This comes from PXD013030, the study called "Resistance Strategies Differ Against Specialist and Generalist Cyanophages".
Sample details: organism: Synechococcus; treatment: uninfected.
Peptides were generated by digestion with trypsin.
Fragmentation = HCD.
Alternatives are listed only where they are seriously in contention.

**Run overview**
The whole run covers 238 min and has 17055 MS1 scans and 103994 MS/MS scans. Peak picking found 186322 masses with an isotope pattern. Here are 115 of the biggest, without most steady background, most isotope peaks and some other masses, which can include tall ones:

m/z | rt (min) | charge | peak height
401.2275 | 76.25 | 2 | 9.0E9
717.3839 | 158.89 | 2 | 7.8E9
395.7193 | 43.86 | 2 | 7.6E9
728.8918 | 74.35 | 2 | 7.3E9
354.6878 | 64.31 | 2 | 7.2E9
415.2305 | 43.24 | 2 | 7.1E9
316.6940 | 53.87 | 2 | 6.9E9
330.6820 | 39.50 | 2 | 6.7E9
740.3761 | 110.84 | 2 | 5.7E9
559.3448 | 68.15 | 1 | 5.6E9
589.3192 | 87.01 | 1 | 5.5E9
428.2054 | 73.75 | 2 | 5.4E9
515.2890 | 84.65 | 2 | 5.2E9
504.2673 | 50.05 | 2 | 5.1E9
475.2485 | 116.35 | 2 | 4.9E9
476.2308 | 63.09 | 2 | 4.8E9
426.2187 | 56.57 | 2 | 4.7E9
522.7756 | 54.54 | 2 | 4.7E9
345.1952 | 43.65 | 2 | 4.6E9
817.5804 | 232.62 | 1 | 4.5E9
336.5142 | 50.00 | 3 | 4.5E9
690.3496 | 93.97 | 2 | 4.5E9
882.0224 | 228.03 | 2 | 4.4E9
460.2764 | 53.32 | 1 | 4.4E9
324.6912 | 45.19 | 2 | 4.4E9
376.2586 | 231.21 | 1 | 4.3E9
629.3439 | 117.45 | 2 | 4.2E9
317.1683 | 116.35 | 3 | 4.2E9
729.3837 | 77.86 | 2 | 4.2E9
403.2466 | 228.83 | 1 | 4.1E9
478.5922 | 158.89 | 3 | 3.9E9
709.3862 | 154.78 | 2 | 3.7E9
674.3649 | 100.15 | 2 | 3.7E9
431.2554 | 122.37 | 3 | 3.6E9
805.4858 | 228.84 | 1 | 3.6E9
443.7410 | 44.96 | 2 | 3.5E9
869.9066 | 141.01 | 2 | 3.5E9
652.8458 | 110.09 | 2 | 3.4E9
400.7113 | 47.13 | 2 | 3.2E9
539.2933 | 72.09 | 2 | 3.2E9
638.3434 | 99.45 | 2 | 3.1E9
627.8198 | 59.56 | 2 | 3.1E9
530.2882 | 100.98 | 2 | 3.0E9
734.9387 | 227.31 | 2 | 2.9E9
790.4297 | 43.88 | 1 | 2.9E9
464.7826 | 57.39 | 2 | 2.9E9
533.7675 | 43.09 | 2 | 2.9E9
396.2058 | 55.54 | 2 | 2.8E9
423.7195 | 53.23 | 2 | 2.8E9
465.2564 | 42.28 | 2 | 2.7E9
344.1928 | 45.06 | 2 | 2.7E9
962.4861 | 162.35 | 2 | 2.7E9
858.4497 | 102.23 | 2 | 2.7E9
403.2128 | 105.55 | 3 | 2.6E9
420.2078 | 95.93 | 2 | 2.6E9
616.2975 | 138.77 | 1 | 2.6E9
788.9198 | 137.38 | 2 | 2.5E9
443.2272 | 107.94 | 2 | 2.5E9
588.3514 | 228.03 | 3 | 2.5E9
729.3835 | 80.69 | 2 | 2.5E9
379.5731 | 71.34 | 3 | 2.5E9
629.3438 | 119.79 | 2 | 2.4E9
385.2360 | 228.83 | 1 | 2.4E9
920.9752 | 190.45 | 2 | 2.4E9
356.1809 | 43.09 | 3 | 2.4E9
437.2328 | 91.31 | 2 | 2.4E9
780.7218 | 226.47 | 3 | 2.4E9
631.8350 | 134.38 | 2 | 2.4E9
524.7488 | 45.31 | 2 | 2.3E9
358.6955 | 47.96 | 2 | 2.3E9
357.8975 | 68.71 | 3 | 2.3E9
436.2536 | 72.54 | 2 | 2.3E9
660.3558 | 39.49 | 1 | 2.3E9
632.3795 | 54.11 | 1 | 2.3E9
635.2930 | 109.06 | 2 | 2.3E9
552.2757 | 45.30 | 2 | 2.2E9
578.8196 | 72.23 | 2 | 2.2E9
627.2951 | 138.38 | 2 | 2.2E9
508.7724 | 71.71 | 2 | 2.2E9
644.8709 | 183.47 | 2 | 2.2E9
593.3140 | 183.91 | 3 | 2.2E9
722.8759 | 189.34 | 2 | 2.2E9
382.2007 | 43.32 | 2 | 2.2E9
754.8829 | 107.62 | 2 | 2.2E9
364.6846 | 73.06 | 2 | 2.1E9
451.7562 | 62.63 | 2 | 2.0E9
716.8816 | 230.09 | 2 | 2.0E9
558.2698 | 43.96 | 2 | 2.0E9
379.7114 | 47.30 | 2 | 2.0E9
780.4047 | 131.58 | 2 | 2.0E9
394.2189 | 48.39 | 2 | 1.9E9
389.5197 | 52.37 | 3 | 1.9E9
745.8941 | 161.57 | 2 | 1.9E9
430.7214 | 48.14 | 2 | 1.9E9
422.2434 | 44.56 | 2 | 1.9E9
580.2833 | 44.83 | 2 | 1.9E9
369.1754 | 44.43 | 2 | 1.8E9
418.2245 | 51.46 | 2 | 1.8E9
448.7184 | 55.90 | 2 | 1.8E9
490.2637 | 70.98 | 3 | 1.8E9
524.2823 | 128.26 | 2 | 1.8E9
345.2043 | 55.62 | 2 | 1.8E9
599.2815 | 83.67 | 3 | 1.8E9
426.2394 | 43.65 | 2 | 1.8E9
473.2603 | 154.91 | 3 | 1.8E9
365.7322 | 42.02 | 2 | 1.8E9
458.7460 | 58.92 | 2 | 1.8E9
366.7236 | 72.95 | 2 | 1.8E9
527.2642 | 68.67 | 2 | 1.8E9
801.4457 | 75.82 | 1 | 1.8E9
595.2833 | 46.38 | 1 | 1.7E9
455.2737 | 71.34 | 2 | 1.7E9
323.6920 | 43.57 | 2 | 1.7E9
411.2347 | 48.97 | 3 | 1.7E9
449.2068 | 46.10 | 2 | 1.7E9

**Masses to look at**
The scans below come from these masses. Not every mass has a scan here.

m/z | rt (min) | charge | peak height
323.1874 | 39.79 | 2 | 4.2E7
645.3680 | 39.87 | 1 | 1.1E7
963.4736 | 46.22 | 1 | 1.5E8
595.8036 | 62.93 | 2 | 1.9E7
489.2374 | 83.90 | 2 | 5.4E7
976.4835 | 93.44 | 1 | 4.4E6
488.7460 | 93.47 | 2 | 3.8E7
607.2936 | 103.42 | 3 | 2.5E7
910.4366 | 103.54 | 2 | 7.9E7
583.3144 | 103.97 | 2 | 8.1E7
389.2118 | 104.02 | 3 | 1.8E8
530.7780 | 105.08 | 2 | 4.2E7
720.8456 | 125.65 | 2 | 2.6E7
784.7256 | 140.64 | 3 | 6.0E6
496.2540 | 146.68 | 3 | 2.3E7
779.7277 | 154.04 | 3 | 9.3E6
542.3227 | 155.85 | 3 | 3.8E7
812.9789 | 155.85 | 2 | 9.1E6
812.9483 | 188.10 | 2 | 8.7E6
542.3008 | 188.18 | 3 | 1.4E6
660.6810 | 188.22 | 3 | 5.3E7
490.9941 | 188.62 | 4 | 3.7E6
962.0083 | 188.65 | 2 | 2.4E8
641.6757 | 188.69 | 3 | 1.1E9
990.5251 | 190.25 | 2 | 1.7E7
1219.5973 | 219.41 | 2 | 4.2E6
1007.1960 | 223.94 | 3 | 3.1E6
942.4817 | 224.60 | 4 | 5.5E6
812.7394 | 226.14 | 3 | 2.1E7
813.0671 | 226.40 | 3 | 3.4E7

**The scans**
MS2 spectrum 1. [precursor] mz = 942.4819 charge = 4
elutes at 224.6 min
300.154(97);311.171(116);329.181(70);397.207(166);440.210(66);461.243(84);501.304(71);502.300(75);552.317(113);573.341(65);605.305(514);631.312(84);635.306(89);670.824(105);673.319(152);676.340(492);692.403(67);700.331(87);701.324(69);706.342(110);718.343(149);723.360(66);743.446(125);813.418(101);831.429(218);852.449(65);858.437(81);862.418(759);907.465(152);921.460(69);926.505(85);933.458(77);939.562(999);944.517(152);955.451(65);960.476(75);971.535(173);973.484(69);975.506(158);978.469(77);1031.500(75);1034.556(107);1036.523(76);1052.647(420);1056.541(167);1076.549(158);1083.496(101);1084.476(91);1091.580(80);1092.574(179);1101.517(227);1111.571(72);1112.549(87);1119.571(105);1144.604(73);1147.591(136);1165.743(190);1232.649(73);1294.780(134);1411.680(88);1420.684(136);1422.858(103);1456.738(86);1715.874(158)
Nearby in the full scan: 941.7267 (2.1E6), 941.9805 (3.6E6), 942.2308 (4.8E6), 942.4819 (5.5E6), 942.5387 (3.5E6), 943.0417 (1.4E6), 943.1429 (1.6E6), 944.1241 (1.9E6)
Annotation: 605.31: y5, 676.34: y6 +A, 862.42: y7 +W, 975.51: y8 +L, 1076.55: y9 +T, 1147.59: y10 +A, 1420.68: y13 +GSE, 1715.87: y16 +PVV, 858.44: y16^2, 1056.54: y20^2, 300.15: b3 +DIA, 673.32: b7, 1101.52: b12, 1411.68: b16, 1111.57: y21-18^2, 440.21: b5-18, 955.45: b11-18, 1083.50: b12-18, 311.17: int(PAAA), 397.21: int(PAVE), 552.32: int(PAAAIQ)
Candidate peptides:
#1 DIASANTGATAQPAAAIQPAVEPVVGSEATLWAPFGER via the M+3 peak (fairly high)

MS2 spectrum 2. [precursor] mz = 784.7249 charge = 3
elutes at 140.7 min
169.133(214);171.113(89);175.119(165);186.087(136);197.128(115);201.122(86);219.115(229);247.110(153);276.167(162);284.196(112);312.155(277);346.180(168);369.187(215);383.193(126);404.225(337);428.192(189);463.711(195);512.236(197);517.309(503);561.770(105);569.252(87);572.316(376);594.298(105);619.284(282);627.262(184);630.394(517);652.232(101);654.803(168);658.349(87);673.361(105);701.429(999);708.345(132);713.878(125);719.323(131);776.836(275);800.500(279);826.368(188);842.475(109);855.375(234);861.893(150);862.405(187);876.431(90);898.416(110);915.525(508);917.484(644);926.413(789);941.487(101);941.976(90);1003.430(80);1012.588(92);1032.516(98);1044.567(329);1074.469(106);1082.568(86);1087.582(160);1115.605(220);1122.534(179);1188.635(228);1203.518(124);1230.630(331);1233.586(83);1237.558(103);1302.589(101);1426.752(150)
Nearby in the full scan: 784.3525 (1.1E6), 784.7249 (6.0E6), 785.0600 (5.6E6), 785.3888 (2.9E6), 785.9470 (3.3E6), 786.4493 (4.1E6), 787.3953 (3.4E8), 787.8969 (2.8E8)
Annotation: 175.12: y1 +R, 276.17: y2 +T, 404.23: y3 +Q, 517.31: y4 +I, 630.39: y5 +L, 701.43: y6 +A, 800.50: y7 +V, 915.53: y8 +D, 1044.57: y9 +E, 1115.61: y10 +A, 1230.63: y11 +D, 1426.75: y13 +PV, 713.88: y13^2, 369.19: b3 +RPD, 594.30: b5 +PQ, 708.35: b7 +GG, 855.38: b8 +M(ox), 428.19: b8^2, 926.41: b9 +A, 463.71: b9^2, 512.24: b10^2 +P, 1122.53: b11 +V, 561.77: b11^2, 1237.56: b12 +D, 619.28: b12^2, 654.80: b13^2 +A, 719.32: b14^2 +E, 776.84: b15^2 +D, 826.37: b16^2 +V, 861.89: b17^2 +A, 898.42: a9, 169.13: int(PV-28), 171.11: int(VA), 186.09: int(QG), 197.13: int(PV), 284.20: int(VAL), 312.16: int(PVD), 383.19: int(APVD), 627.26: int(PVDAED)
Candidate peptides:
#1 RPDPQGGM(ox)APVDAEDVALIQTR (high)

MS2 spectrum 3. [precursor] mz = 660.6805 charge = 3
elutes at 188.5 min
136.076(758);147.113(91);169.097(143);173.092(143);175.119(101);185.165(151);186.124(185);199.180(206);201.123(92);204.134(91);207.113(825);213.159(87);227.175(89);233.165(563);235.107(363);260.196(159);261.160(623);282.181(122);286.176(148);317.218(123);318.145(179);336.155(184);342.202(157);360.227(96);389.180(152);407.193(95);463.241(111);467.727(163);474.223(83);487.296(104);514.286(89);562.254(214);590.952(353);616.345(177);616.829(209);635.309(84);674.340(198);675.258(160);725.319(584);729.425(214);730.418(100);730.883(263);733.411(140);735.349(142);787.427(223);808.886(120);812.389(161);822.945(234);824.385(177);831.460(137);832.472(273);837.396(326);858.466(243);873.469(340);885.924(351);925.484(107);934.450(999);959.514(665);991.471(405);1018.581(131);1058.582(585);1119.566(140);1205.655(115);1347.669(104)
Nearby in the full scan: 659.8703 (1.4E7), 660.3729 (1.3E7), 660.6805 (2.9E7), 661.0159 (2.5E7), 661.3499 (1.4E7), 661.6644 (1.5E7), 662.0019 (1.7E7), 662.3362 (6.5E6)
Annotation: 147.11: y1 +K, 260.20: y2 +I, 837.40: y7, 934.45: y8 +P, 467.73: y8^2, 1119.57: y9 +K(cam), 616.83: y10^2 +L, 1347.67: y11 +D, 674.34: y11^2, 730.88: y12^2 +L, 787.43: y13^2 +L, 822.95: y14^2 +A, 873.47: y15^2 +T, 235.11: b2 +AY, 336.16: b3 +T, 407.19: b4 +A, 318.15: b3-18, 389.18: b4-18, 207.11: a2, 286.18: int(TAL), 342.20: int(LLD), 675.26: int(PGDEFE), 136.08: Y immonium
Candidate peptides:
#1 AYTALLDLK(cam)PGDEFEIK (low)
#2 AYTALLDLKPGDEFEIK(cam) (very low)

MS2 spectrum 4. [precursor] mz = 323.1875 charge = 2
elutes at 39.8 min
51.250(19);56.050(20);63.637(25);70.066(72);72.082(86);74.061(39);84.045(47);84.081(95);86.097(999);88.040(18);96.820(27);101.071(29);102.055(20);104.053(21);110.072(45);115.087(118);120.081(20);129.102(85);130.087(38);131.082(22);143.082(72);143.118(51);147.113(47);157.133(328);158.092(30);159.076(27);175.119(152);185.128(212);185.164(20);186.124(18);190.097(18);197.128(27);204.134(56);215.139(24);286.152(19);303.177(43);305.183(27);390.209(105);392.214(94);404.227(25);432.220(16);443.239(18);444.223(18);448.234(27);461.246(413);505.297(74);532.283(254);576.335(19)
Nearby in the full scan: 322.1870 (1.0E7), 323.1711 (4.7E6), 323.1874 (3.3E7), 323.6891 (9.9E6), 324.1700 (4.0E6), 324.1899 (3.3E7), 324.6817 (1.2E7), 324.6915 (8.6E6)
Annotation: 175.12: y1 +R, 303.18: y3 +GA, 390.21: y4 +S, 461.25: y5 +A, 532.28: y6 +A, 185.13: b2 +LA, 158.09: y1-17, 286.15: y3-17, 443.24: y5-18, 444.22: y5-17, 157.13: a2, 115.09: int(AA-28), 131.08: int(AS-28), 143.08: int(AA), 159.08: int(AS), 86.10: L/I immonium
Candidate peptides:
#1 LAASGAR (high)

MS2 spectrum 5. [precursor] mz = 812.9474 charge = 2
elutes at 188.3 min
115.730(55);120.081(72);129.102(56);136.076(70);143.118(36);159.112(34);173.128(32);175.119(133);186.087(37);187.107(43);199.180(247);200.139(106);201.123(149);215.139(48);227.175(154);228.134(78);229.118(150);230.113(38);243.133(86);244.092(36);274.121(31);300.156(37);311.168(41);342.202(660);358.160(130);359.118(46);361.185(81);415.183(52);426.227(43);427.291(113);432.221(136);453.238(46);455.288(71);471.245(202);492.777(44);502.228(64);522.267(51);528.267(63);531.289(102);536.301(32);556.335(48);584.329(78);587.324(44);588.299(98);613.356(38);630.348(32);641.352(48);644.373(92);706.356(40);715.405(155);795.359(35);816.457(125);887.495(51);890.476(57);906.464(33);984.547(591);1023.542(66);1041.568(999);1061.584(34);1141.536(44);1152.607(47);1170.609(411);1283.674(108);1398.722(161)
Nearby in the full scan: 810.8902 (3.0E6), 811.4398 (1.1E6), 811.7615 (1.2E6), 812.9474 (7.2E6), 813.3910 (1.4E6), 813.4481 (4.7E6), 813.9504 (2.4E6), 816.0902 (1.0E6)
Annotation: 175.12: y1 +R, 361.19: y3 +GE, 432.22: y4 +A, 531.29: y5 +V, 644.37: y6 +L, 715.41: y7 +A, 816.46: y8 +T, 887.50: y9 +A, 984.55: y10 +P, 492.78: y10^2, 1041.57: y11 +G, 1170.61: y12 +E, 1398.72: y14 +DL, 227.18: b2 +LL, 342.20: b3 +D, 455.29: b4 +L, 584.33: b5 +E, 641.35: b6 +G, 1152.61: y12-18, 199.18: a2, 427.29: a4, 556.34: a5, 613.36: a6, 201.12: int(LD-28), 215.14: int(LE-28), 228.13: int(VAG), 229.12: int(LD), 243.13: int(LE), 300.16: int(LEG), 358.16: int(DLE), 415.18: int(DLEG), 471.25: int(LDLE)
Candidate peptides:
#1 LLDLEGPATALVAGER (high)

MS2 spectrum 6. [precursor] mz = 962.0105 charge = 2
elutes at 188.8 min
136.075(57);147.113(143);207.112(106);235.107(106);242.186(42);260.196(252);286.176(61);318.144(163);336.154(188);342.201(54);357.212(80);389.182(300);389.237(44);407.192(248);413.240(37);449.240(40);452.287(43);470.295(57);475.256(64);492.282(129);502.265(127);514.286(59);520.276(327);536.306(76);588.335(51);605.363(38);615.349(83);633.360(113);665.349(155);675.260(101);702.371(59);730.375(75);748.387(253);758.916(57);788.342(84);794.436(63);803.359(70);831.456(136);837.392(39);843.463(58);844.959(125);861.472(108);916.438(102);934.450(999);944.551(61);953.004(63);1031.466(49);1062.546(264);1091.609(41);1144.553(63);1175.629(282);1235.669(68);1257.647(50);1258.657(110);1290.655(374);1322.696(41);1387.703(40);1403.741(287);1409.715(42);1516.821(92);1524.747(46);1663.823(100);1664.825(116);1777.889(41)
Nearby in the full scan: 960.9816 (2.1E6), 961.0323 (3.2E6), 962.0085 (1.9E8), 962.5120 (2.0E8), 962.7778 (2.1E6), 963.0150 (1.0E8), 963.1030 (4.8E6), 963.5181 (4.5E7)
Annotation: 147.11: y1 +K, 260.20: y2 +I, 389.24: y3 +E, 536.31: y4 +F, 665.35: y5 +E, 837.39: y7 +GD, 934.45: y8 +P, 1062.55: y9 +K, 1175.63: y10 +L, 1290.66: y11 +D, 1403.74: y12 +L, 702.37: y12^2, 1516.82: y13 +L, 758.92: y13^2, 794.44: y14^2 +A, 844.96: y15^2 +T, 235.11: b2 +AY, 336.15: b3 +T, 407.19: b4 +A, 520.28: b5 +L, 633.36: b6 +L, 748.39: b7 +D, 861.47: b8 +L, 1258.66: b12, 1387.70: b13 +E, 1663.82: b15 +FE, 242.19: y2-18, 916.44: y8-18, 318.14: b3-18, 389.18: b4-18, 502.27: b5-18, 615.35: b6-18, 730.38: b7-18, 843.46: b8-18, 207.11: a2, 492.28: a5, 605.36: a6, 953.00: precursor-18^2, 286.18: int(TAL), 342.20: int(LLD), 357.21: int(DLK), 413.24: int(ALLD), 449.24: int(YTAL), 470.30: int(LDLK), 675.26: int(PGDEFE), 136.08: Y immonium, 1664.83: b15 isotope
Candidate peptides:
#1 AYTALLDLKPGDEFEIK (high)
Likely also present: AAVSADSSGSFIGGGELASLK [z=2] - 831.46: y9, 1091.61: y11, 1235.67: y13, 1322.70: y14, 1409.72: y15, 1524.75: y16

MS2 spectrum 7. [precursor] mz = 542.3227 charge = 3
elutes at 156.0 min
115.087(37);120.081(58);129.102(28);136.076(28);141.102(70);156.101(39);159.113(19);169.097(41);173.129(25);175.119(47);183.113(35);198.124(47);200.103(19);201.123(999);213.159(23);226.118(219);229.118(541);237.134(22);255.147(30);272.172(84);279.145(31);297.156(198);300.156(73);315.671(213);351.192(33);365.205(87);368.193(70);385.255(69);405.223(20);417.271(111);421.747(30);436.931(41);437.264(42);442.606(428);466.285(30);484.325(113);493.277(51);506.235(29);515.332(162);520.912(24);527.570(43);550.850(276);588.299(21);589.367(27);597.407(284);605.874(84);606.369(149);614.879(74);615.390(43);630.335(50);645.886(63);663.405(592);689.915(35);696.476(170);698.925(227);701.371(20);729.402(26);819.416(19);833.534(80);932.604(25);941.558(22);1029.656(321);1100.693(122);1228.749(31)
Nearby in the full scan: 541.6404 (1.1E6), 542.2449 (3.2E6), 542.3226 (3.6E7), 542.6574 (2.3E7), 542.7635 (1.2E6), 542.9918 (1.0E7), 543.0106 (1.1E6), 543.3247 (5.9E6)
Annotation: 175.12: y1 +R, 272.17: y2 +P, 385.26: y3 +I, 484.33: y4 +V, 597.41: y5 +L, 696.48: y6 +V, 833.53: y7 +H, 417.27: y7^2, 932.60: y8 +V, 1029.66: y9 +P, 515.33: y9^2, 1100.69: y10 +A, 550.85: y10^2, 1228.75: y11 +Q, 614.88: y11^2, 663.41: y12^2 +P, 442.61: y12^3, 698.93: y13^2 +A, 466.29: y13^3, 229.12: b2 +DI, 300.16: b3 +A, 255.15: y2-17, 606.37: y11-17^2, 201.12: a2, 141.10: int(AP-28), 169.10: int(AP), 198.12: int(PQ-28), 200.10: int(QA), 213.16: int(VL), 226.12: int(PQ), 237.13: int(VH), 297.16: int(APQ), 368.19: int(APQA), 405.22: int(APVH), 493.28: int(PQAPV), 630.34: int(PQAPVH)
Candidate peptides:
#1 DIAPQAPVHVLVIPR (high)

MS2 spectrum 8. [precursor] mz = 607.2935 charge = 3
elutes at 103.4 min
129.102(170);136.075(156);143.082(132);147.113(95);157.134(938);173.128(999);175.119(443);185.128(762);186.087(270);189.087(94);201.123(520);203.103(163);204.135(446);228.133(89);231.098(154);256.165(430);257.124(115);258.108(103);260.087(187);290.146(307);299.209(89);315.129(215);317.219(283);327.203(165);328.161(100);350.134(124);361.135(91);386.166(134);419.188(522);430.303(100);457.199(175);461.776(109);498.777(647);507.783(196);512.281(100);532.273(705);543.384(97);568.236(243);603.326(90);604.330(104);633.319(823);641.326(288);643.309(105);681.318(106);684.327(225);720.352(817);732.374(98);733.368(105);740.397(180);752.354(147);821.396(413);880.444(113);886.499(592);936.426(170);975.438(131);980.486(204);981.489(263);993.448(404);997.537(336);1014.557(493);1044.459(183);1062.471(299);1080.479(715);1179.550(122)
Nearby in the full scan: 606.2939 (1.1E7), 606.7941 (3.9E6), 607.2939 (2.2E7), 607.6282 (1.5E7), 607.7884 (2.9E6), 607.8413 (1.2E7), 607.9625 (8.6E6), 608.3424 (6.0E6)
Annotation: 175.12: y1 +R, 290.15: y2 +D, 419.19: y3 +E, 532.27: y4 +L, 633.32: y5 +T, 720.35: y6 +S, 821.40: y7 +T, 936.43: y8 +D, 993.45: y9 +G, 1080.48: y10 +S, 1179.55: y11 +V, 185.13: b2 +AL, 256.17: b3 +A, 327.20: b4 +A, 512.28: b6 +GQ, 641.33: b7 +E, 740.40: b8 +V, 975.44: y9-18, 1062.47: y10-18, 157.13: a2, 299.21: a4, 143.08: int(AA), 186.09: int(GQ), 189.09: int(TS), 257.12: int(AGQ), 258.11: int(QE), 260.09: int(SGD), 315.13: int(GQE), 328.16: int(AAGQ), 361.14: int(SGDT), 386.17: int(AGQE)
Candidate peptides:
#1 ALAAGQEVSGDTSTLEDR (high)

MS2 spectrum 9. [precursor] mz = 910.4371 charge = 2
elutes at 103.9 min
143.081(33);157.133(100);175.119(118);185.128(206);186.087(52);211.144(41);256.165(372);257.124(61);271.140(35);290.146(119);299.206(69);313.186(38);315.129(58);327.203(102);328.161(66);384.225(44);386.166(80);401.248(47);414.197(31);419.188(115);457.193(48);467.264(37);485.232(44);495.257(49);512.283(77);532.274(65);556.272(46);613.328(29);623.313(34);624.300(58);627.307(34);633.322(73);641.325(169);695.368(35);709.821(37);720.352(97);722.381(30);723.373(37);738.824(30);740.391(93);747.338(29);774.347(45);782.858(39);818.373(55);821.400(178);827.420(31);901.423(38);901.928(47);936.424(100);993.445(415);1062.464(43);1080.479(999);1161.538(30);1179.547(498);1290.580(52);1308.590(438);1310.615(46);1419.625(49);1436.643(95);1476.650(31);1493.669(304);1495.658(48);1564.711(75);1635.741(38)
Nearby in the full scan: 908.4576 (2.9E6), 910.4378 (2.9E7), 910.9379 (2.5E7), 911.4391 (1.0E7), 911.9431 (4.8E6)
The same neutral mass as scan 8, in a different charge state and at about the same time. The peaks in common include scan 8's y4, y5, y6, y7, y8, y9, y10 and y11.
Annotation: 175.12: y1 +R, 290.15: y2 +D, 419.19: y3 +E, 532.27: y4 +L, 633.32: y5 +T, 720.35: y6 +S, 821.40: y7 +T, 936.42: y8 +D, 993.45: y9 +G, 1080.48: y10 +S, 1179.55: y11 +V, 1308.59: y12 +E, 1436.64: y13 +Q, 1493.67: y14 +G, 747.34: y14^2, 1564.71: y15 +A, 782.86: y15^2, 1635.74: y16 +A, 818.37: y16^2, 185.13: b2 +AL, 256.17: b3 +A, 327.20: b4 +A, 384.23: b5 +G, 512.28: b6 +Q, 641.33: b7 +E, 740.39: b8 +V, 827.42: b9 +S, 1062.46: y10-18, 1161.54: y11-18, 1290.58: y12-18, 1419.63: y13-17, 709.82: y13-18^2, 1476.65: y14-17, 738.82: y14-17^2, 774.35: y15-17^2, 495.26: b6-17, 623.31: b7-18, 624.30: b7-17, 722.38: b8-18, 723.37: b8-17, 157.13: a2, 299.21: a4, 613.33: a7, 901.42: precursor-18^2, 901.93: precursor-17^2, 143.08: int(AA), 186.09: int(GQ), 257.12: int(AGQ), 313.19: int(LAAG), 315.13: int(GQE), 328.16: int(AAGQ), 386.17: int(AGQE), 414.20: int(GQEV)
Candidate peptides:
#1 ALAAGQEVSGDTSTLEDR (high)

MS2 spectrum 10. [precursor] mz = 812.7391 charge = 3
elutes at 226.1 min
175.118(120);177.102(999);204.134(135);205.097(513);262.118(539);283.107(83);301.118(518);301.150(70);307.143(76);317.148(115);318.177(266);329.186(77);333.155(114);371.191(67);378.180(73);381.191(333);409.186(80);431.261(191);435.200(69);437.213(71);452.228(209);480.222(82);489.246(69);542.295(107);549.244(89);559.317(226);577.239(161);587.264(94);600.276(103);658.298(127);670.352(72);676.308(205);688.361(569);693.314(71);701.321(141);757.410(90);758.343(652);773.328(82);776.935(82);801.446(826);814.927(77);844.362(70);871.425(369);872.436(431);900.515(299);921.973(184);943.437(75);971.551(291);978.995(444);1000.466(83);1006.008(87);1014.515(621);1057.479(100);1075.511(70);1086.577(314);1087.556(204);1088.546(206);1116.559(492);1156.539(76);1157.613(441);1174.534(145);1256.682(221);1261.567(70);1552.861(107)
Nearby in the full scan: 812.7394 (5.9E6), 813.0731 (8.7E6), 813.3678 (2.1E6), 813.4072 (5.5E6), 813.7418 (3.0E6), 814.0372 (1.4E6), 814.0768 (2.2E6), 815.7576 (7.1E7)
Annotation: 204.13: y2 +GK, 318.18: y3 +N, 431.26: y4 +L, 559.32: y5 +Q, 688.36: y6 +E, 801.45: y7 +I, 900.52: y8 +V, 971.55: y9 +A, 1086.58: y10 +D, 1157.61: y11 +A, 1256.68: y12 +V, 757.41: y14^2 +EK, 814.93: y15^2 +D, 872.44: y16^2 +D, 921.97: y17^2 +V, 979.00: y18^2 +N, 1014.52: y19^2 +A, 1116.56: y21^2 +GF, 205.10: b2 +GF, 262.12: b3 +G, 409.19: b4 +F, 480.22: b5 +A, 301.15: y3-17, 542.30: y5-17, 670.35: y6-18, 1006.01: y19-17^2, 577.24: b6-17, 676.31: b7-17, 177.10: a2, 381.19: a4, 452.23: a5, 333.16: int(FAN), 371.19: int(IEQ)
Candidate peptides:
#1 GFGFANVDDEKVADAVIEQLNGK (high)

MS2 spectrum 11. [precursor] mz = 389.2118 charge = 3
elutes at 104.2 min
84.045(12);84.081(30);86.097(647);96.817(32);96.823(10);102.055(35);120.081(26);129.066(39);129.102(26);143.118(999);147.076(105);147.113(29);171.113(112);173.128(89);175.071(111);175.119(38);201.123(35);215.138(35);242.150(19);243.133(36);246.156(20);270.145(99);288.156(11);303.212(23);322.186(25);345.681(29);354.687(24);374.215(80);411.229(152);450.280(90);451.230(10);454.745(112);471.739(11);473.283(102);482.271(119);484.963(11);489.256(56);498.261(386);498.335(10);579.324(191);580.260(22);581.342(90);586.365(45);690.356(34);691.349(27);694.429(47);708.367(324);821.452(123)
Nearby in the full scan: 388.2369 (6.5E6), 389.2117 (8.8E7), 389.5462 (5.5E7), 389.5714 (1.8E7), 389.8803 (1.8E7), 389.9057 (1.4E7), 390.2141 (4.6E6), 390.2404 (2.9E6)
Annotation: 147.11: y1 +K, 303.21: y2 +R, 450.28: y3 +F, 579.32: y4 +E, 708.37: y5 +E, 354.69: y5^2, 821.45: y6 +L, 411.23: y6^2, 454.75: y7^2 +S, 498.26: y8^2 +S, 171.11: b2 +GI, 129.10: y1-18, 690.36: y5-18, 345.68: y5-18^2, 489.26: y8-18^2, 143.12: a2, 147.08: int(SS-28), 173.13: int(IS-28), 175.07: int(SS), 201.12: int(IS), 215.14: int(LE-28), 243.13: int(LE), 270.15: int(ISS-18), 288.16: int(ISS), 84.05: E-18 immonium, 84.08: K-17 immonium, 86.10: L/I immonium, 102.06: E immonium, 120.08: F immonium
Candidate peptides:
#1 GISSLEEFRK (high)

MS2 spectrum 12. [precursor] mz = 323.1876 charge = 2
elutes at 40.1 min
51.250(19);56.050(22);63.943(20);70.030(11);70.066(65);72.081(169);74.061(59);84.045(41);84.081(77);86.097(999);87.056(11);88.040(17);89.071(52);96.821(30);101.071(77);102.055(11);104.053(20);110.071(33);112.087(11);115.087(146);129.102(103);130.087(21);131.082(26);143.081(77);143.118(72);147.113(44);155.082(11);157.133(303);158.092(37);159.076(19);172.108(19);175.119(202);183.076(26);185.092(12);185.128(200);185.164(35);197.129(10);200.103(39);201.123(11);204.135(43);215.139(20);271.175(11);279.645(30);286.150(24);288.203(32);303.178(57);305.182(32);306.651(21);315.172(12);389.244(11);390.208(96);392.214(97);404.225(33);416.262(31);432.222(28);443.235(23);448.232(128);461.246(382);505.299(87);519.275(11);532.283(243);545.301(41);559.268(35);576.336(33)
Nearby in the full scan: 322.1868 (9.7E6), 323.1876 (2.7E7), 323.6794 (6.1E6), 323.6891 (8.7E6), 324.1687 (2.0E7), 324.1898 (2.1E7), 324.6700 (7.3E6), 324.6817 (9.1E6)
The same precursor as scan 4 and at about the same time. Recurring here: scan 4's b2, y1, y3, y4, y5 and y6.
Annotation: 175.12: y1 +R, 303.18: y3 +GA, 390.21: y4 +S, 461.25: y5 +A, 532.28: y6 +A, 185.13: b2 +LA, 158.09: y1-17, 286.15: y3-17, 443.24: y5-18, 157.13: a2, 115.09: int(AA-28), 131.08: int(AS-28), 143.08: int(AA), 159.08: int(AS), 86.10: L/I immonium, 112.09: R-17 immonium
Candidate peptides:
#1 LAASGAR (high)

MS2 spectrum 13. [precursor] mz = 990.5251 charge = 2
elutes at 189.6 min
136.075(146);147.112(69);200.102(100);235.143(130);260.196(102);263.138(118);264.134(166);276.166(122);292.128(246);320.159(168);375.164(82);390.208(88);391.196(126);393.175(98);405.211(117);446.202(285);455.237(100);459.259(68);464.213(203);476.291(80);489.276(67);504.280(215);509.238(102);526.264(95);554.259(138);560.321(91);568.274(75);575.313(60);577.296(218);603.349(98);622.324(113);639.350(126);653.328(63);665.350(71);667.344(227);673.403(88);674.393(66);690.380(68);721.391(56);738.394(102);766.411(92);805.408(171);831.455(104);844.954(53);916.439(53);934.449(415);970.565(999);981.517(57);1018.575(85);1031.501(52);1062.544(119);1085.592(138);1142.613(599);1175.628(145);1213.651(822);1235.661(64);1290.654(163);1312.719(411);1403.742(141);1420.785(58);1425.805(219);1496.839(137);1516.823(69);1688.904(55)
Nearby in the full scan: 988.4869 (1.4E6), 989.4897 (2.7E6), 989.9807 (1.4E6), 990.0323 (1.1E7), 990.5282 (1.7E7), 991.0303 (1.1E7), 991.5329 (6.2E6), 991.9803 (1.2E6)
Annotation: 147.11: y1 +K, 260.20: y2 +I, 665.35: y5 +EFE, 934.45: y8 +PGD, 1062.54: y9 +K, 1175.63: y10 +L, 1290.65: y11 +D, 1403.74: y12 +L, 1516.82: y13 +L, 1688.90: y15 +TA, 844.95: y15^2, 292.13: b2 +(cam)-AY, 393.18: b3 +T, 464.21: b4 +A, 577.30: b5 +L, 690.38: b6 +L, 805.41: b7 +D, 916.44: y8-18, 375.16: b3-18, 446.20: b4-18, 264.13: a2, 981.52: precursor-18^2, 136.08: Y immonium
Candidate peptides:
#1 (cam)-AYTALLDLKPGDEFEIK (very low)

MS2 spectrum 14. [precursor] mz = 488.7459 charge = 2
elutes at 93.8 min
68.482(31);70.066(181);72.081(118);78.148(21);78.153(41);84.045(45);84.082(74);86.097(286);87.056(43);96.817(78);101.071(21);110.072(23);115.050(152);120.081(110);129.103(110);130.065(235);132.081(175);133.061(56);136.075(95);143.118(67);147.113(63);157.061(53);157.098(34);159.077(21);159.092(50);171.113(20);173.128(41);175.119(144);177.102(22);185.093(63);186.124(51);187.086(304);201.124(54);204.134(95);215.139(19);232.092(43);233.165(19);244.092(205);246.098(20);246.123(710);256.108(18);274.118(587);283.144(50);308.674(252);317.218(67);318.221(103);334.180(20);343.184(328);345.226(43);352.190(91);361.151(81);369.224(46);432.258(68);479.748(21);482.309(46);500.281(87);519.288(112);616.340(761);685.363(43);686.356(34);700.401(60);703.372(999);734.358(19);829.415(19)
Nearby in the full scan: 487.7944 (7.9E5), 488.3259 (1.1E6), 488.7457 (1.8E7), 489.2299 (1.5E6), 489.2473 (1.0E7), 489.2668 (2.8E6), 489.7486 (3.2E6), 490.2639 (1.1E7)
Annotation: 175.12: y1 +R, 345.23: y3 +GL, 432.26: y4 +S, 519.29: y5 +S, 616.34: y6 +P, 308.67: y6^2, 703.37: y7 +S, 352.19: y7^2, 274.12: b2 +SW, 361.15: b3 +S, 685.36: y7-18, 343.18: y7-18^2, 256.11: b2-18, 246.12: a2, 143.12: int(GL-28), 157.10: int(SP-28), 171.11: int(GL), 185.09: int(SP), 232.09: int(SSG), 70.07: P immonium, 86.10: L/I immonium, 159.09: W immonium
Candidate peptides:
#1 SWSPSSGLR (high)

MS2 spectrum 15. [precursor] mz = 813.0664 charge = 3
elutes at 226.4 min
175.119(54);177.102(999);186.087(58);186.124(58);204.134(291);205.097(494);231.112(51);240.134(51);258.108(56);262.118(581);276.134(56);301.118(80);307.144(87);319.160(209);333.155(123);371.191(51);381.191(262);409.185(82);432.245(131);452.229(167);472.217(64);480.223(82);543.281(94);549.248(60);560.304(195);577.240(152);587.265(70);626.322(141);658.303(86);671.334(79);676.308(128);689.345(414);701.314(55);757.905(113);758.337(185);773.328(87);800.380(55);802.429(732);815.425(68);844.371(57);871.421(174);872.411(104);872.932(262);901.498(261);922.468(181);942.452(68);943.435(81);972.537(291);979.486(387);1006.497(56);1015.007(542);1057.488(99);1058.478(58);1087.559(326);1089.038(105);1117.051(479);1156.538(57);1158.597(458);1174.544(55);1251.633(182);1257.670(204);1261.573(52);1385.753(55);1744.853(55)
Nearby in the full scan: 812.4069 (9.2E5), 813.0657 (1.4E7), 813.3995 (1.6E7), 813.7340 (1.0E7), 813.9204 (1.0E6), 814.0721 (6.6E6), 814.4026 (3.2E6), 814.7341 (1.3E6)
Against scan 10, the neutral mass is about 0.98 Da heavier. Shared peaks include scan 10's b2, b3, b4, b5 and y2. Shifted by that mass: that scan's y3 to 319.16, y4 to 432.25, y5 to 560.30, y6 to 689.35, y7 to 802.43.
Annotation: 204.13: y2 +GK, 319.16: y3 +N(deam), 432.25: y4 +L, 560.30: y5 +Q, 689.35: y6 +E, 802.43: y7 +I, 901.50: y8 +V, 972.54: y9 +A, 1087.56: y10 +D, 1158.60: y11 +A, 1257.67: y12 +V, 1385.75: y13 +K, 757.91: y14^2 +E, 815.43: y15^2 +D, 1744.85: y16 +D, 872.93: y16^2, 922.47: y17^2 +V, 979.49: y18^2 +N, 1015.01: y19^2 +A, 1117.05: y21^2 +GF, 205.10: b2 +GF, 262.12: b3 +G, 409.19: b4 +F, 480.22: b5 +A, 186.12: y2-18, 543.28: y5-17, 671.33: y6-18, 1006.50: y19-17^2, 577.24: b6-17, 676.31: b7-17, 1261.57: b12-18, 177.10: a2, 381.19: a4, 452.23: a5, 186.09: int(AN), 258.11: int(EQ), 276.13: int(GFA), 333.16: int(FAN), 371.19: int(IEQ)
Candidate peptides:
#1 GFGFANVDDEKVADAVIEQLN(deam)GK (high)

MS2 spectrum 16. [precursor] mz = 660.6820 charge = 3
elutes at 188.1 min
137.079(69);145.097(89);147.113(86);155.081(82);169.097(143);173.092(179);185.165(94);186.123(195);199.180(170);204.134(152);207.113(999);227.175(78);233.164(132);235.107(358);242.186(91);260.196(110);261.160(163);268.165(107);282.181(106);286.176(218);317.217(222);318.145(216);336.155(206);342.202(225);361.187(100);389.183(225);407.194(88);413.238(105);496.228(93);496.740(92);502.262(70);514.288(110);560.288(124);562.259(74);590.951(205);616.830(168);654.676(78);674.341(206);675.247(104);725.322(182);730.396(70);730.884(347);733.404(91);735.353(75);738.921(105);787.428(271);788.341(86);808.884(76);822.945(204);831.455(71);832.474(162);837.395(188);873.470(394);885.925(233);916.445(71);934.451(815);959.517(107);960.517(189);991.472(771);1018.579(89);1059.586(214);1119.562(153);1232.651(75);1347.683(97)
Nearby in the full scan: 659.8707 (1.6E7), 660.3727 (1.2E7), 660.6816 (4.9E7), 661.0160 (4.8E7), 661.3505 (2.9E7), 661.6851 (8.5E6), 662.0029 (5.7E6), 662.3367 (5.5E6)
Against scan 6, the neutral mass is about 57.02 Da heavier. Recurring here: that scan's b2, b3, b4, y1, y2, y7 and y8. Moved by the same mass, divided by the ion's charge: that scan's y9 to 1119.56, y10 to 1232.65, y11 to 1347.68, y12^2 to 730.88, y13^2 to 787.43.
Annotation: 147.11: y1 +K, 260.20: y2 +I, 837.40: y7, 934.45: y8 +P, 1119.56: y9 +K(cam), 560.29: y9^2, 1232.65: y10 +L, 616.83: y10^2, 1347.68: y11 +D, 674.34: y11^2, 730.88: y12^2 +L, 787.43: y13^2 +L, 822.95: y14^2 +A, 873.47: y15^2 +T, 235.11: b2 +AY, 336.16: b3 +T, 407.19: b4 +A, 242.19: y2-18, 916.45: y8-18, 318.15: b3-18, 389.18: b4-18, 502.26: b5-18, 207.11: a2, 654.68: precursor-18^3, 145.10: int(TA-28), 155.08: int(PG), 173.09: int(TA), 199.18: int(LL-28), 227.18: int(LL), 268.17: int(TAL-18), 286.18: int(TAL), 342.20: int(LLD), 413.24: int(ALLD)
Candidate peptides:
#1 AYTALLDLK(cam)PGDEFEIK (medium)

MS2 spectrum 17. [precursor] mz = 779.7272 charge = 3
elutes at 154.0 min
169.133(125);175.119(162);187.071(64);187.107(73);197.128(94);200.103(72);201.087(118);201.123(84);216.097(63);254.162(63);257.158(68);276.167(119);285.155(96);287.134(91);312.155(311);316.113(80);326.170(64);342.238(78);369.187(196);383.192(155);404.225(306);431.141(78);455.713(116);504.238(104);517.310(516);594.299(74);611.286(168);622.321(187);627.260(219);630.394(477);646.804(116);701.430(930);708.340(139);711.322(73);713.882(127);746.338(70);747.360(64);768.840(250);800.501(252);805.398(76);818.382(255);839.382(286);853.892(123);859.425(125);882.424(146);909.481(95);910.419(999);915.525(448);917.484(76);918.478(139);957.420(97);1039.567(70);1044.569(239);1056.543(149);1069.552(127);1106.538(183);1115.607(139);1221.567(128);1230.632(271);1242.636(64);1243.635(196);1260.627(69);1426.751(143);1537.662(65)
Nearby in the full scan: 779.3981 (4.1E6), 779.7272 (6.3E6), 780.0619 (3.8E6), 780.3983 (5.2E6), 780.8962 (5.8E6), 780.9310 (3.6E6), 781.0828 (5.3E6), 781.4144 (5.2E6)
Annotation: 175.12: y1 +R, 276.17: y2 +T, 404.23: y3 +Q, 517.31: y4 +I, 630.39: y5 +L, 701.43: y6 +A, 800.50: y7 +V, 915.53: y8 +D, 1044.57: y9 +E, 1115.61: y10 +A, 1230.63: y11 +D, 1426.75: y13 +PV, 713.88: y13^2, 254.16: b2 +RP, 369.19: b3 +D, 594.30: b5 +PQ, 708.34: b7 +GG, 839.38: b8 +M, 910.42: b9 +A, 455.71: b9^2, 504.24: b10^2 +P, 1106.54: b11 +V, 1221.57: b12 +D, 611.29: b12^2, 646.80: b13^2 +A, 711.32: b14^2 +E, 768.84: b15^2 +D, 818.38: b16^2 +V, 853.89: b17^2 +A, 882.42: a9, 169.13: int(PV-28), 187.07: int(DA), 197.13: int(PV), 201.09: int(AE), 312.16: int(PVD), 316.11: int(DAE), 383.19: int(APVD), 431.14: int(DAED), 627.26: int(PVDAED)
Candidate peptides:
#1 RPDPQGGMAPVDAEDVALIQTR via the M+1 peak (high)

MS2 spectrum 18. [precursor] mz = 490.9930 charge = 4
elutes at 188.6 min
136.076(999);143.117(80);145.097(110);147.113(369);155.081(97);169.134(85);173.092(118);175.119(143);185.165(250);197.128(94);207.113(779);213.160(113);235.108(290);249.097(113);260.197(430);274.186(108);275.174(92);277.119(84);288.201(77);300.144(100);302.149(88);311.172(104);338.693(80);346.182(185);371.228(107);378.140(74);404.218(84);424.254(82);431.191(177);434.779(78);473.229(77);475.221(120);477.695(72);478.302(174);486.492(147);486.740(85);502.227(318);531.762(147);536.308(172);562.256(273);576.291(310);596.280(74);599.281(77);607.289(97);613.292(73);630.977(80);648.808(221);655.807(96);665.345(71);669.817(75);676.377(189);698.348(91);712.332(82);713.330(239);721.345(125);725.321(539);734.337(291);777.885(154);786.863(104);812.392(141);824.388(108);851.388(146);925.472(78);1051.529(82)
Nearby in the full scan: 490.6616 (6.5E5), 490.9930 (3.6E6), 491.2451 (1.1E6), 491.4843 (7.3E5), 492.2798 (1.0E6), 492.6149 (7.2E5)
Against scan 6, this peptide measures about 37.94 Da heavier. Recurring here: that scan's b2, y1, y2, y4 and y5. Moved by the same mass, divided by the ion's charge: that scan's y12^2 to 721.35, y13^2 to 777.89.
Annotation: 147.11: y1 +K, 260.20: y2 +I, 536.31: y4 +FE, 665.35: y5 +E, 721.35: y12^2, 777.89: y13^2 +L, 576.29: y15^3 +TA, 235.11: b2 +AY, 648.81: b12^2, 713.33: b13^2 +E, 786.86: b14^2 +F, 851.39: b15^2 +E, 371.23: y3-18, 655.81: y11-18^2, 712.33: y12-18^2, 207.11: a2, 486.49: precursor-18^4, 486.74: precursor-17^4, 145.10: int(TA-28), 155.08: int(PG), 173.09: int(TA), 277.12: int(EF), 136.08: Y immonium
Candidate peptides:
#1 AYTALLDLKPGDEFEIK with a calcium ion in place of two protons (+37.947 Da); the site is not settled (fairly high)

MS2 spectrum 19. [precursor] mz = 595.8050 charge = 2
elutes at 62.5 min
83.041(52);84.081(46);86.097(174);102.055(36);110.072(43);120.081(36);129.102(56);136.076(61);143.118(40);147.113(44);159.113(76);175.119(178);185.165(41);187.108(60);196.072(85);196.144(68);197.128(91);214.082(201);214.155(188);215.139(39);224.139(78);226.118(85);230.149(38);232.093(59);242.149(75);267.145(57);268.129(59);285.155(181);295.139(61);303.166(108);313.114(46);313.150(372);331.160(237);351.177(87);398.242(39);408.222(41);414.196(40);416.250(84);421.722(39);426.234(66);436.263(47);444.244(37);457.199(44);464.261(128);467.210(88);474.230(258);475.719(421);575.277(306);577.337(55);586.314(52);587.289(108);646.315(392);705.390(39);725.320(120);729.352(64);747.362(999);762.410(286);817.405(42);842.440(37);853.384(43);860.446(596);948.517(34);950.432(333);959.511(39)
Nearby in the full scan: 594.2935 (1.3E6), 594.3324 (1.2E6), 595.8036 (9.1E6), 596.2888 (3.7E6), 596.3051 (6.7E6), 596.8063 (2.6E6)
Annotation: 175.12: y1 +R, 474.23: y4 +PSD, 575.28: y5 +T, 646.32: y6 +A, 747.36: y7 +T, 860.45: y8 +I, 959.51: y9 +V, 232.09: b3 +GSS, 331.16: b4 +V, 444.24: b5 +I, 457.20: y4-17, 729.35: y7-18, 842.44: y8-18, 421.72: y8-18^2, 214.08: b3-18, 313.15: b4-18, 426.23: b5-18, 303.17: a4, 416.25: a5, 587.29: precursor-17^2, 159.11: int(SV-28), 187.11: int(SV), 197.13: int(IT-18), 215.14: int(IT), 86.10: L/I immonium
Candidate peptides:
#1 GSSVITATPSDR (high)

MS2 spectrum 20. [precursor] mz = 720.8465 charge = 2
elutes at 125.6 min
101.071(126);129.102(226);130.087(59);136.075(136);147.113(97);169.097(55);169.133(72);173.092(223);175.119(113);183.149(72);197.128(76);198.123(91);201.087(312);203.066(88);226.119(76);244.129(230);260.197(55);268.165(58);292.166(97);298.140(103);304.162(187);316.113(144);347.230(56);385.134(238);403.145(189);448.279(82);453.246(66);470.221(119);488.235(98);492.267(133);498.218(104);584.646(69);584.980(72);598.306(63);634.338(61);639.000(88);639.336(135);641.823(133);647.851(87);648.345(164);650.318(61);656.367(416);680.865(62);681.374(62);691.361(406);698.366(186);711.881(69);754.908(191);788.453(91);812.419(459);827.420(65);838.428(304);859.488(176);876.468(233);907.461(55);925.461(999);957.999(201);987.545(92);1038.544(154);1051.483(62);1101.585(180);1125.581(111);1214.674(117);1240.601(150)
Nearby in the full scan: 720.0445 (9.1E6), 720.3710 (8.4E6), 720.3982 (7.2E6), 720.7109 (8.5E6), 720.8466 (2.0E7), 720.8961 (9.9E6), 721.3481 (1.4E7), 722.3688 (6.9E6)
Annotation: 147.11: y1 +K, 260.20: y2 +L, 448.28: y4 +ST, 634.34: y6 +AD, 691.36: y7 +G, 838.43: y8 +F, 925.46: y9 +S, 1038.54: y10 +I, 1125.58: y11 +S, 1240.60: y12 +D, 201.09: b2 +AE, 316.11: b3 +D, 403.15: b4 +S, 129.10: y1-18, 130.09: y1-17, 385.13: b4-18, 498.22: b5-18, 173.09: a2
Candidate peptides:
#1 AEDSISFGADSTLK (high)

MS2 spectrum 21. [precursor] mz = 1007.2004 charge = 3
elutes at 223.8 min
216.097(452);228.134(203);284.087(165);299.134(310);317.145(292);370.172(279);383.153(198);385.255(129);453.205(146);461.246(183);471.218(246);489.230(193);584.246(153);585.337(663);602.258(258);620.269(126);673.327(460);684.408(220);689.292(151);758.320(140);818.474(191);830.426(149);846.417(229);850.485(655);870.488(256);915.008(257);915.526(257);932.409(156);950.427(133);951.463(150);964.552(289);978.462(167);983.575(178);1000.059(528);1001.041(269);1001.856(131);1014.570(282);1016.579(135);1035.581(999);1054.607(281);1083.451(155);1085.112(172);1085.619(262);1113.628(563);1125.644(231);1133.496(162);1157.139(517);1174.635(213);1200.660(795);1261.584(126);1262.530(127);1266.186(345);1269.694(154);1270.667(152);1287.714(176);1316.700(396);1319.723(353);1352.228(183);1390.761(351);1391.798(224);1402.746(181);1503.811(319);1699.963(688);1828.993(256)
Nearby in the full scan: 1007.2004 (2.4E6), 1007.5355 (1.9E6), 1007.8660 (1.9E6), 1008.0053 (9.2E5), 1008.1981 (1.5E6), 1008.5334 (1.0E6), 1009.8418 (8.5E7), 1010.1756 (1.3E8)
Annotation: 585.34: y5, 684.41: y6 +V, 870.49: y7 +W, 983.58: y8 +L, 1054.61: y9 +A, 1125.64: y10 +A, 1319.72: y12 +GH, 1390.76: y13 +A, 1699.96: y16 +PVI, 850.49: y16^2, 1828.99: y17 +E, 915.01: y17^2, 964.55: y18^2 +V, 1000.06: y19^2 +A, 1035.58: y20^2 +A, 1085.11: y21^2 +V, 1113.63: y22^2 +G, 1157.14: y23^2 +S, 1200.66: y24^2 +S, 1266.19: y25^2 +M, 1316.70: y26^2 +T, 1352.23: y27^2 +A, 1402.75: y28^2 +T, 216.10: b2 +SQ, 317.15: b3 +T, 489.23: b5 +AT, 620.27: b6 +M, 950.43: b10, 299.13: b3-18, 370.17: b4-18, 471.22: b5-18, 602.26: b6-18, 689.29: b7-18, 932.41: b10-18, 228.13: int(GVA), 1085.62: y21^2 isotope
Candidate peptides:
#1 SQTATMSSGVAAVEPVIAGHAALWVPLAER (fairly high)

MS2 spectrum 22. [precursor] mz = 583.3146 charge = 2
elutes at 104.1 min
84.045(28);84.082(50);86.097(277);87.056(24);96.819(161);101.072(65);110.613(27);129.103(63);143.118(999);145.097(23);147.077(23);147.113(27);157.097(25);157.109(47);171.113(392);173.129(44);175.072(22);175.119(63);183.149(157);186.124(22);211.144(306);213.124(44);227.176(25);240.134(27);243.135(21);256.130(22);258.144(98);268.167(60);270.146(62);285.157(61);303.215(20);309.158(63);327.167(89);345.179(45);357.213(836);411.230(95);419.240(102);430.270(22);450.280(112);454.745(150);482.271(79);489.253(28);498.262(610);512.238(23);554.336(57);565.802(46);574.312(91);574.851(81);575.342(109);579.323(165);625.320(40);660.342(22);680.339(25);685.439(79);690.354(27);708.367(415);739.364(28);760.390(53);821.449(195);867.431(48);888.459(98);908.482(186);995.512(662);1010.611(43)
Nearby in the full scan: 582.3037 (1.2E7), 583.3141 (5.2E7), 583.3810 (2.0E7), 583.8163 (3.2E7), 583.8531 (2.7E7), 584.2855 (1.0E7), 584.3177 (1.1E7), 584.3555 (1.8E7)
The same neutral mass as scan 11, in a different charge state and at about the same time. The peaks in common include scan 11's y2, y3, y4, y5, y6, y6^2, y7^2 and y8^2.
Annotation: 147.11: y1 +K, 303.22: y2 +R, 450.28: y3 +F, 579.32: y4 +E, 708.37: y5 +E, 821.45: y6 +L, 411.23: y6^2, 908.48: y7 +S, 454.75: y7^2, 995.51: y8 +S, 498.26: y8^2, 171.11: b2 +GI, 258.14: b3 +S, 345.18: b4 +S, 129.10: y1-18, 690.35: y5-18, 489.25: y8-18^2, 240.13: b3-18, 327.17: b4-18, 143.12: a2, 574.31: precursor-18^2, 147.08: int(SS-28), 175.07: int(SS), 243.14: int(LE), 84.05: E-18 immonium, 84.08: K-17 immonium, 86.10: L/I immonium
Candidate peptides:
#1 GISSLEEFRK (high)

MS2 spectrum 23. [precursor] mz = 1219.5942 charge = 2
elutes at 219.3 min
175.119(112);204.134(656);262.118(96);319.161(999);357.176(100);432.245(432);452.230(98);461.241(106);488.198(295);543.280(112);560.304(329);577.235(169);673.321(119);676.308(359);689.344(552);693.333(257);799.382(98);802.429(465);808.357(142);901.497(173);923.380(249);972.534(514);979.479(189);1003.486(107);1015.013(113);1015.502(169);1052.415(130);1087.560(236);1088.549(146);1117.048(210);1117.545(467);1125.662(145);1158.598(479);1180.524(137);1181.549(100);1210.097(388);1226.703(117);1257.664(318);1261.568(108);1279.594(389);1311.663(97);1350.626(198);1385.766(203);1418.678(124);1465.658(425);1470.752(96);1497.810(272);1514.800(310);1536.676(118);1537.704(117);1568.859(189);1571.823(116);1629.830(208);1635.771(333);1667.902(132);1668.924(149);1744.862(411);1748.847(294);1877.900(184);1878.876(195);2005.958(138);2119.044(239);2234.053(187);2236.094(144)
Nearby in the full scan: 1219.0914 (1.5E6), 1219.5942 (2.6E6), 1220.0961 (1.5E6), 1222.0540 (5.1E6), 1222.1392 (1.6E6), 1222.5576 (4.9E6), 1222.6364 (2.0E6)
Annotation: 204.13: y2 +GK, 319.16: y3 +N(deam), 432.25: y4 +L, 560.30: y5 +Q, 689.34: y6 +E, 802.43: y7 +I, 901.50: y8 +V, 972.53: y9 +A, 1087.56: y10 +D, 1158.60: y11 +A, 1257.66: y12 +V, 1385.77: y13 +K, 1514.80: y14 +E, 1629.83: y15 +D, 1744.86: y16 +D, 979.48: y18^2 +NV, 1015.01: y19^2 +A, 1088.55: y20^2 +F, 1117.05: y21^2 +G, 262.12: b3 +GFG, 693.33: b7, 808.36: b8 +D, 923.38: b9 +D, 1052.42: b10 +E, 1180.52: b11 +K, 1279.59: b12 +V, 1350.63: b13 +A, 1465.66: b14 +D, 1536.68: b15 +A, 1635.77: b16 +V, 1748.85: b17 +I, 1877.90: b18 +E, 2005.96: b19 +Q, 1003.49: b19^2, 2119.04: b20 +L, 2234.05: b21 +N(deam), 1117.55: b21^2, 543.28: y5-17, 577.24: b6-17, 676.31: b7-17, 1261.57: b12-18, 1210.10: precursor-18^2, 357.18: int(QLN(deam)), 488.20: int(DDEK)
Candidate peptides:
#1 GFGFANVDDEKVADAVIEQLN(deam)GK via the M+1 peak (fairly high)

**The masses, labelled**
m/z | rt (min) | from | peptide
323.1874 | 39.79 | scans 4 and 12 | LAASGAR
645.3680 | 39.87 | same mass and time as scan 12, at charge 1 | LAASGAR
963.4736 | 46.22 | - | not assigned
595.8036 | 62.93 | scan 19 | GSSVITATPSDR
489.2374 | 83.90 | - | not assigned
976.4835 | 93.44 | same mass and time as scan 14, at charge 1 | SWSPSSGLR
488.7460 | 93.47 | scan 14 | SWSPSSGLR
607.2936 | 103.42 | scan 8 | ALAAGQEVSGDTSTLEDR
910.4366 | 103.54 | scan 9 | ALAAGQEVSGDTSTLEDR
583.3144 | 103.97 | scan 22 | GISSLEEFRK
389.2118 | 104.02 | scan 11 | GISSLEEFRK
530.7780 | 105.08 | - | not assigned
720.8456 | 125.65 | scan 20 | AEDSISFGADSTLK
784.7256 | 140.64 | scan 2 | RPDPQGGM(ox)APVDAEDVALIQTR
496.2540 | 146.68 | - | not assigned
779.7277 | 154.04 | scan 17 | RPDPQGGMAPVDAEDVALIQTR via the M+1 peak
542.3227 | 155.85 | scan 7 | DIAPQAPVHVLVIPR
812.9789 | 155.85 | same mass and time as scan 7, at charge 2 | DIAPQAPVHVLVIPR
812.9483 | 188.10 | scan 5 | LLDLEGPATALVAGER
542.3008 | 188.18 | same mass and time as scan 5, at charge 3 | LLDLEGPATALVAGER
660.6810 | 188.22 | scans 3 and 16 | AYTALLDLK(cam)PGDEFEIK (uncertain)
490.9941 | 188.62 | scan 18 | AYTALLDLKPGDEFEIK + a calcium ion in place of two protons (+37.947 Da) (site open)
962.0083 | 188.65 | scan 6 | AYTALLDLKPGDEFEIK
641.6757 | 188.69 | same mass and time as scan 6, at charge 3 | AYTALLDLKPGDEFEIK
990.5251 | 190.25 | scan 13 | (cam)-AYTALLDLKPGDEFEIK (only a guess)
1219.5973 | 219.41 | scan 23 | GFGFANVDDEKVADAVIEQLN(deam)GK via the M+1 peak
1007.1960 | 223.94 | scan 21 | SQTATMSSGVAAVEPVIAGHAALWVPLAER
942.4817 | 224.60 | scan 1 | DIASANTGATAQPAAAIQPAVEPVVGSEATLWAPFGER via the M+3 peak
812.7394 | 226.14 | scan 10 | GFGFANVDDEKVADAVIEQLNGK
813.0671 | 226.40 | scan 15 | GFGFANVDDEKVADAVIEQLN(deam)GK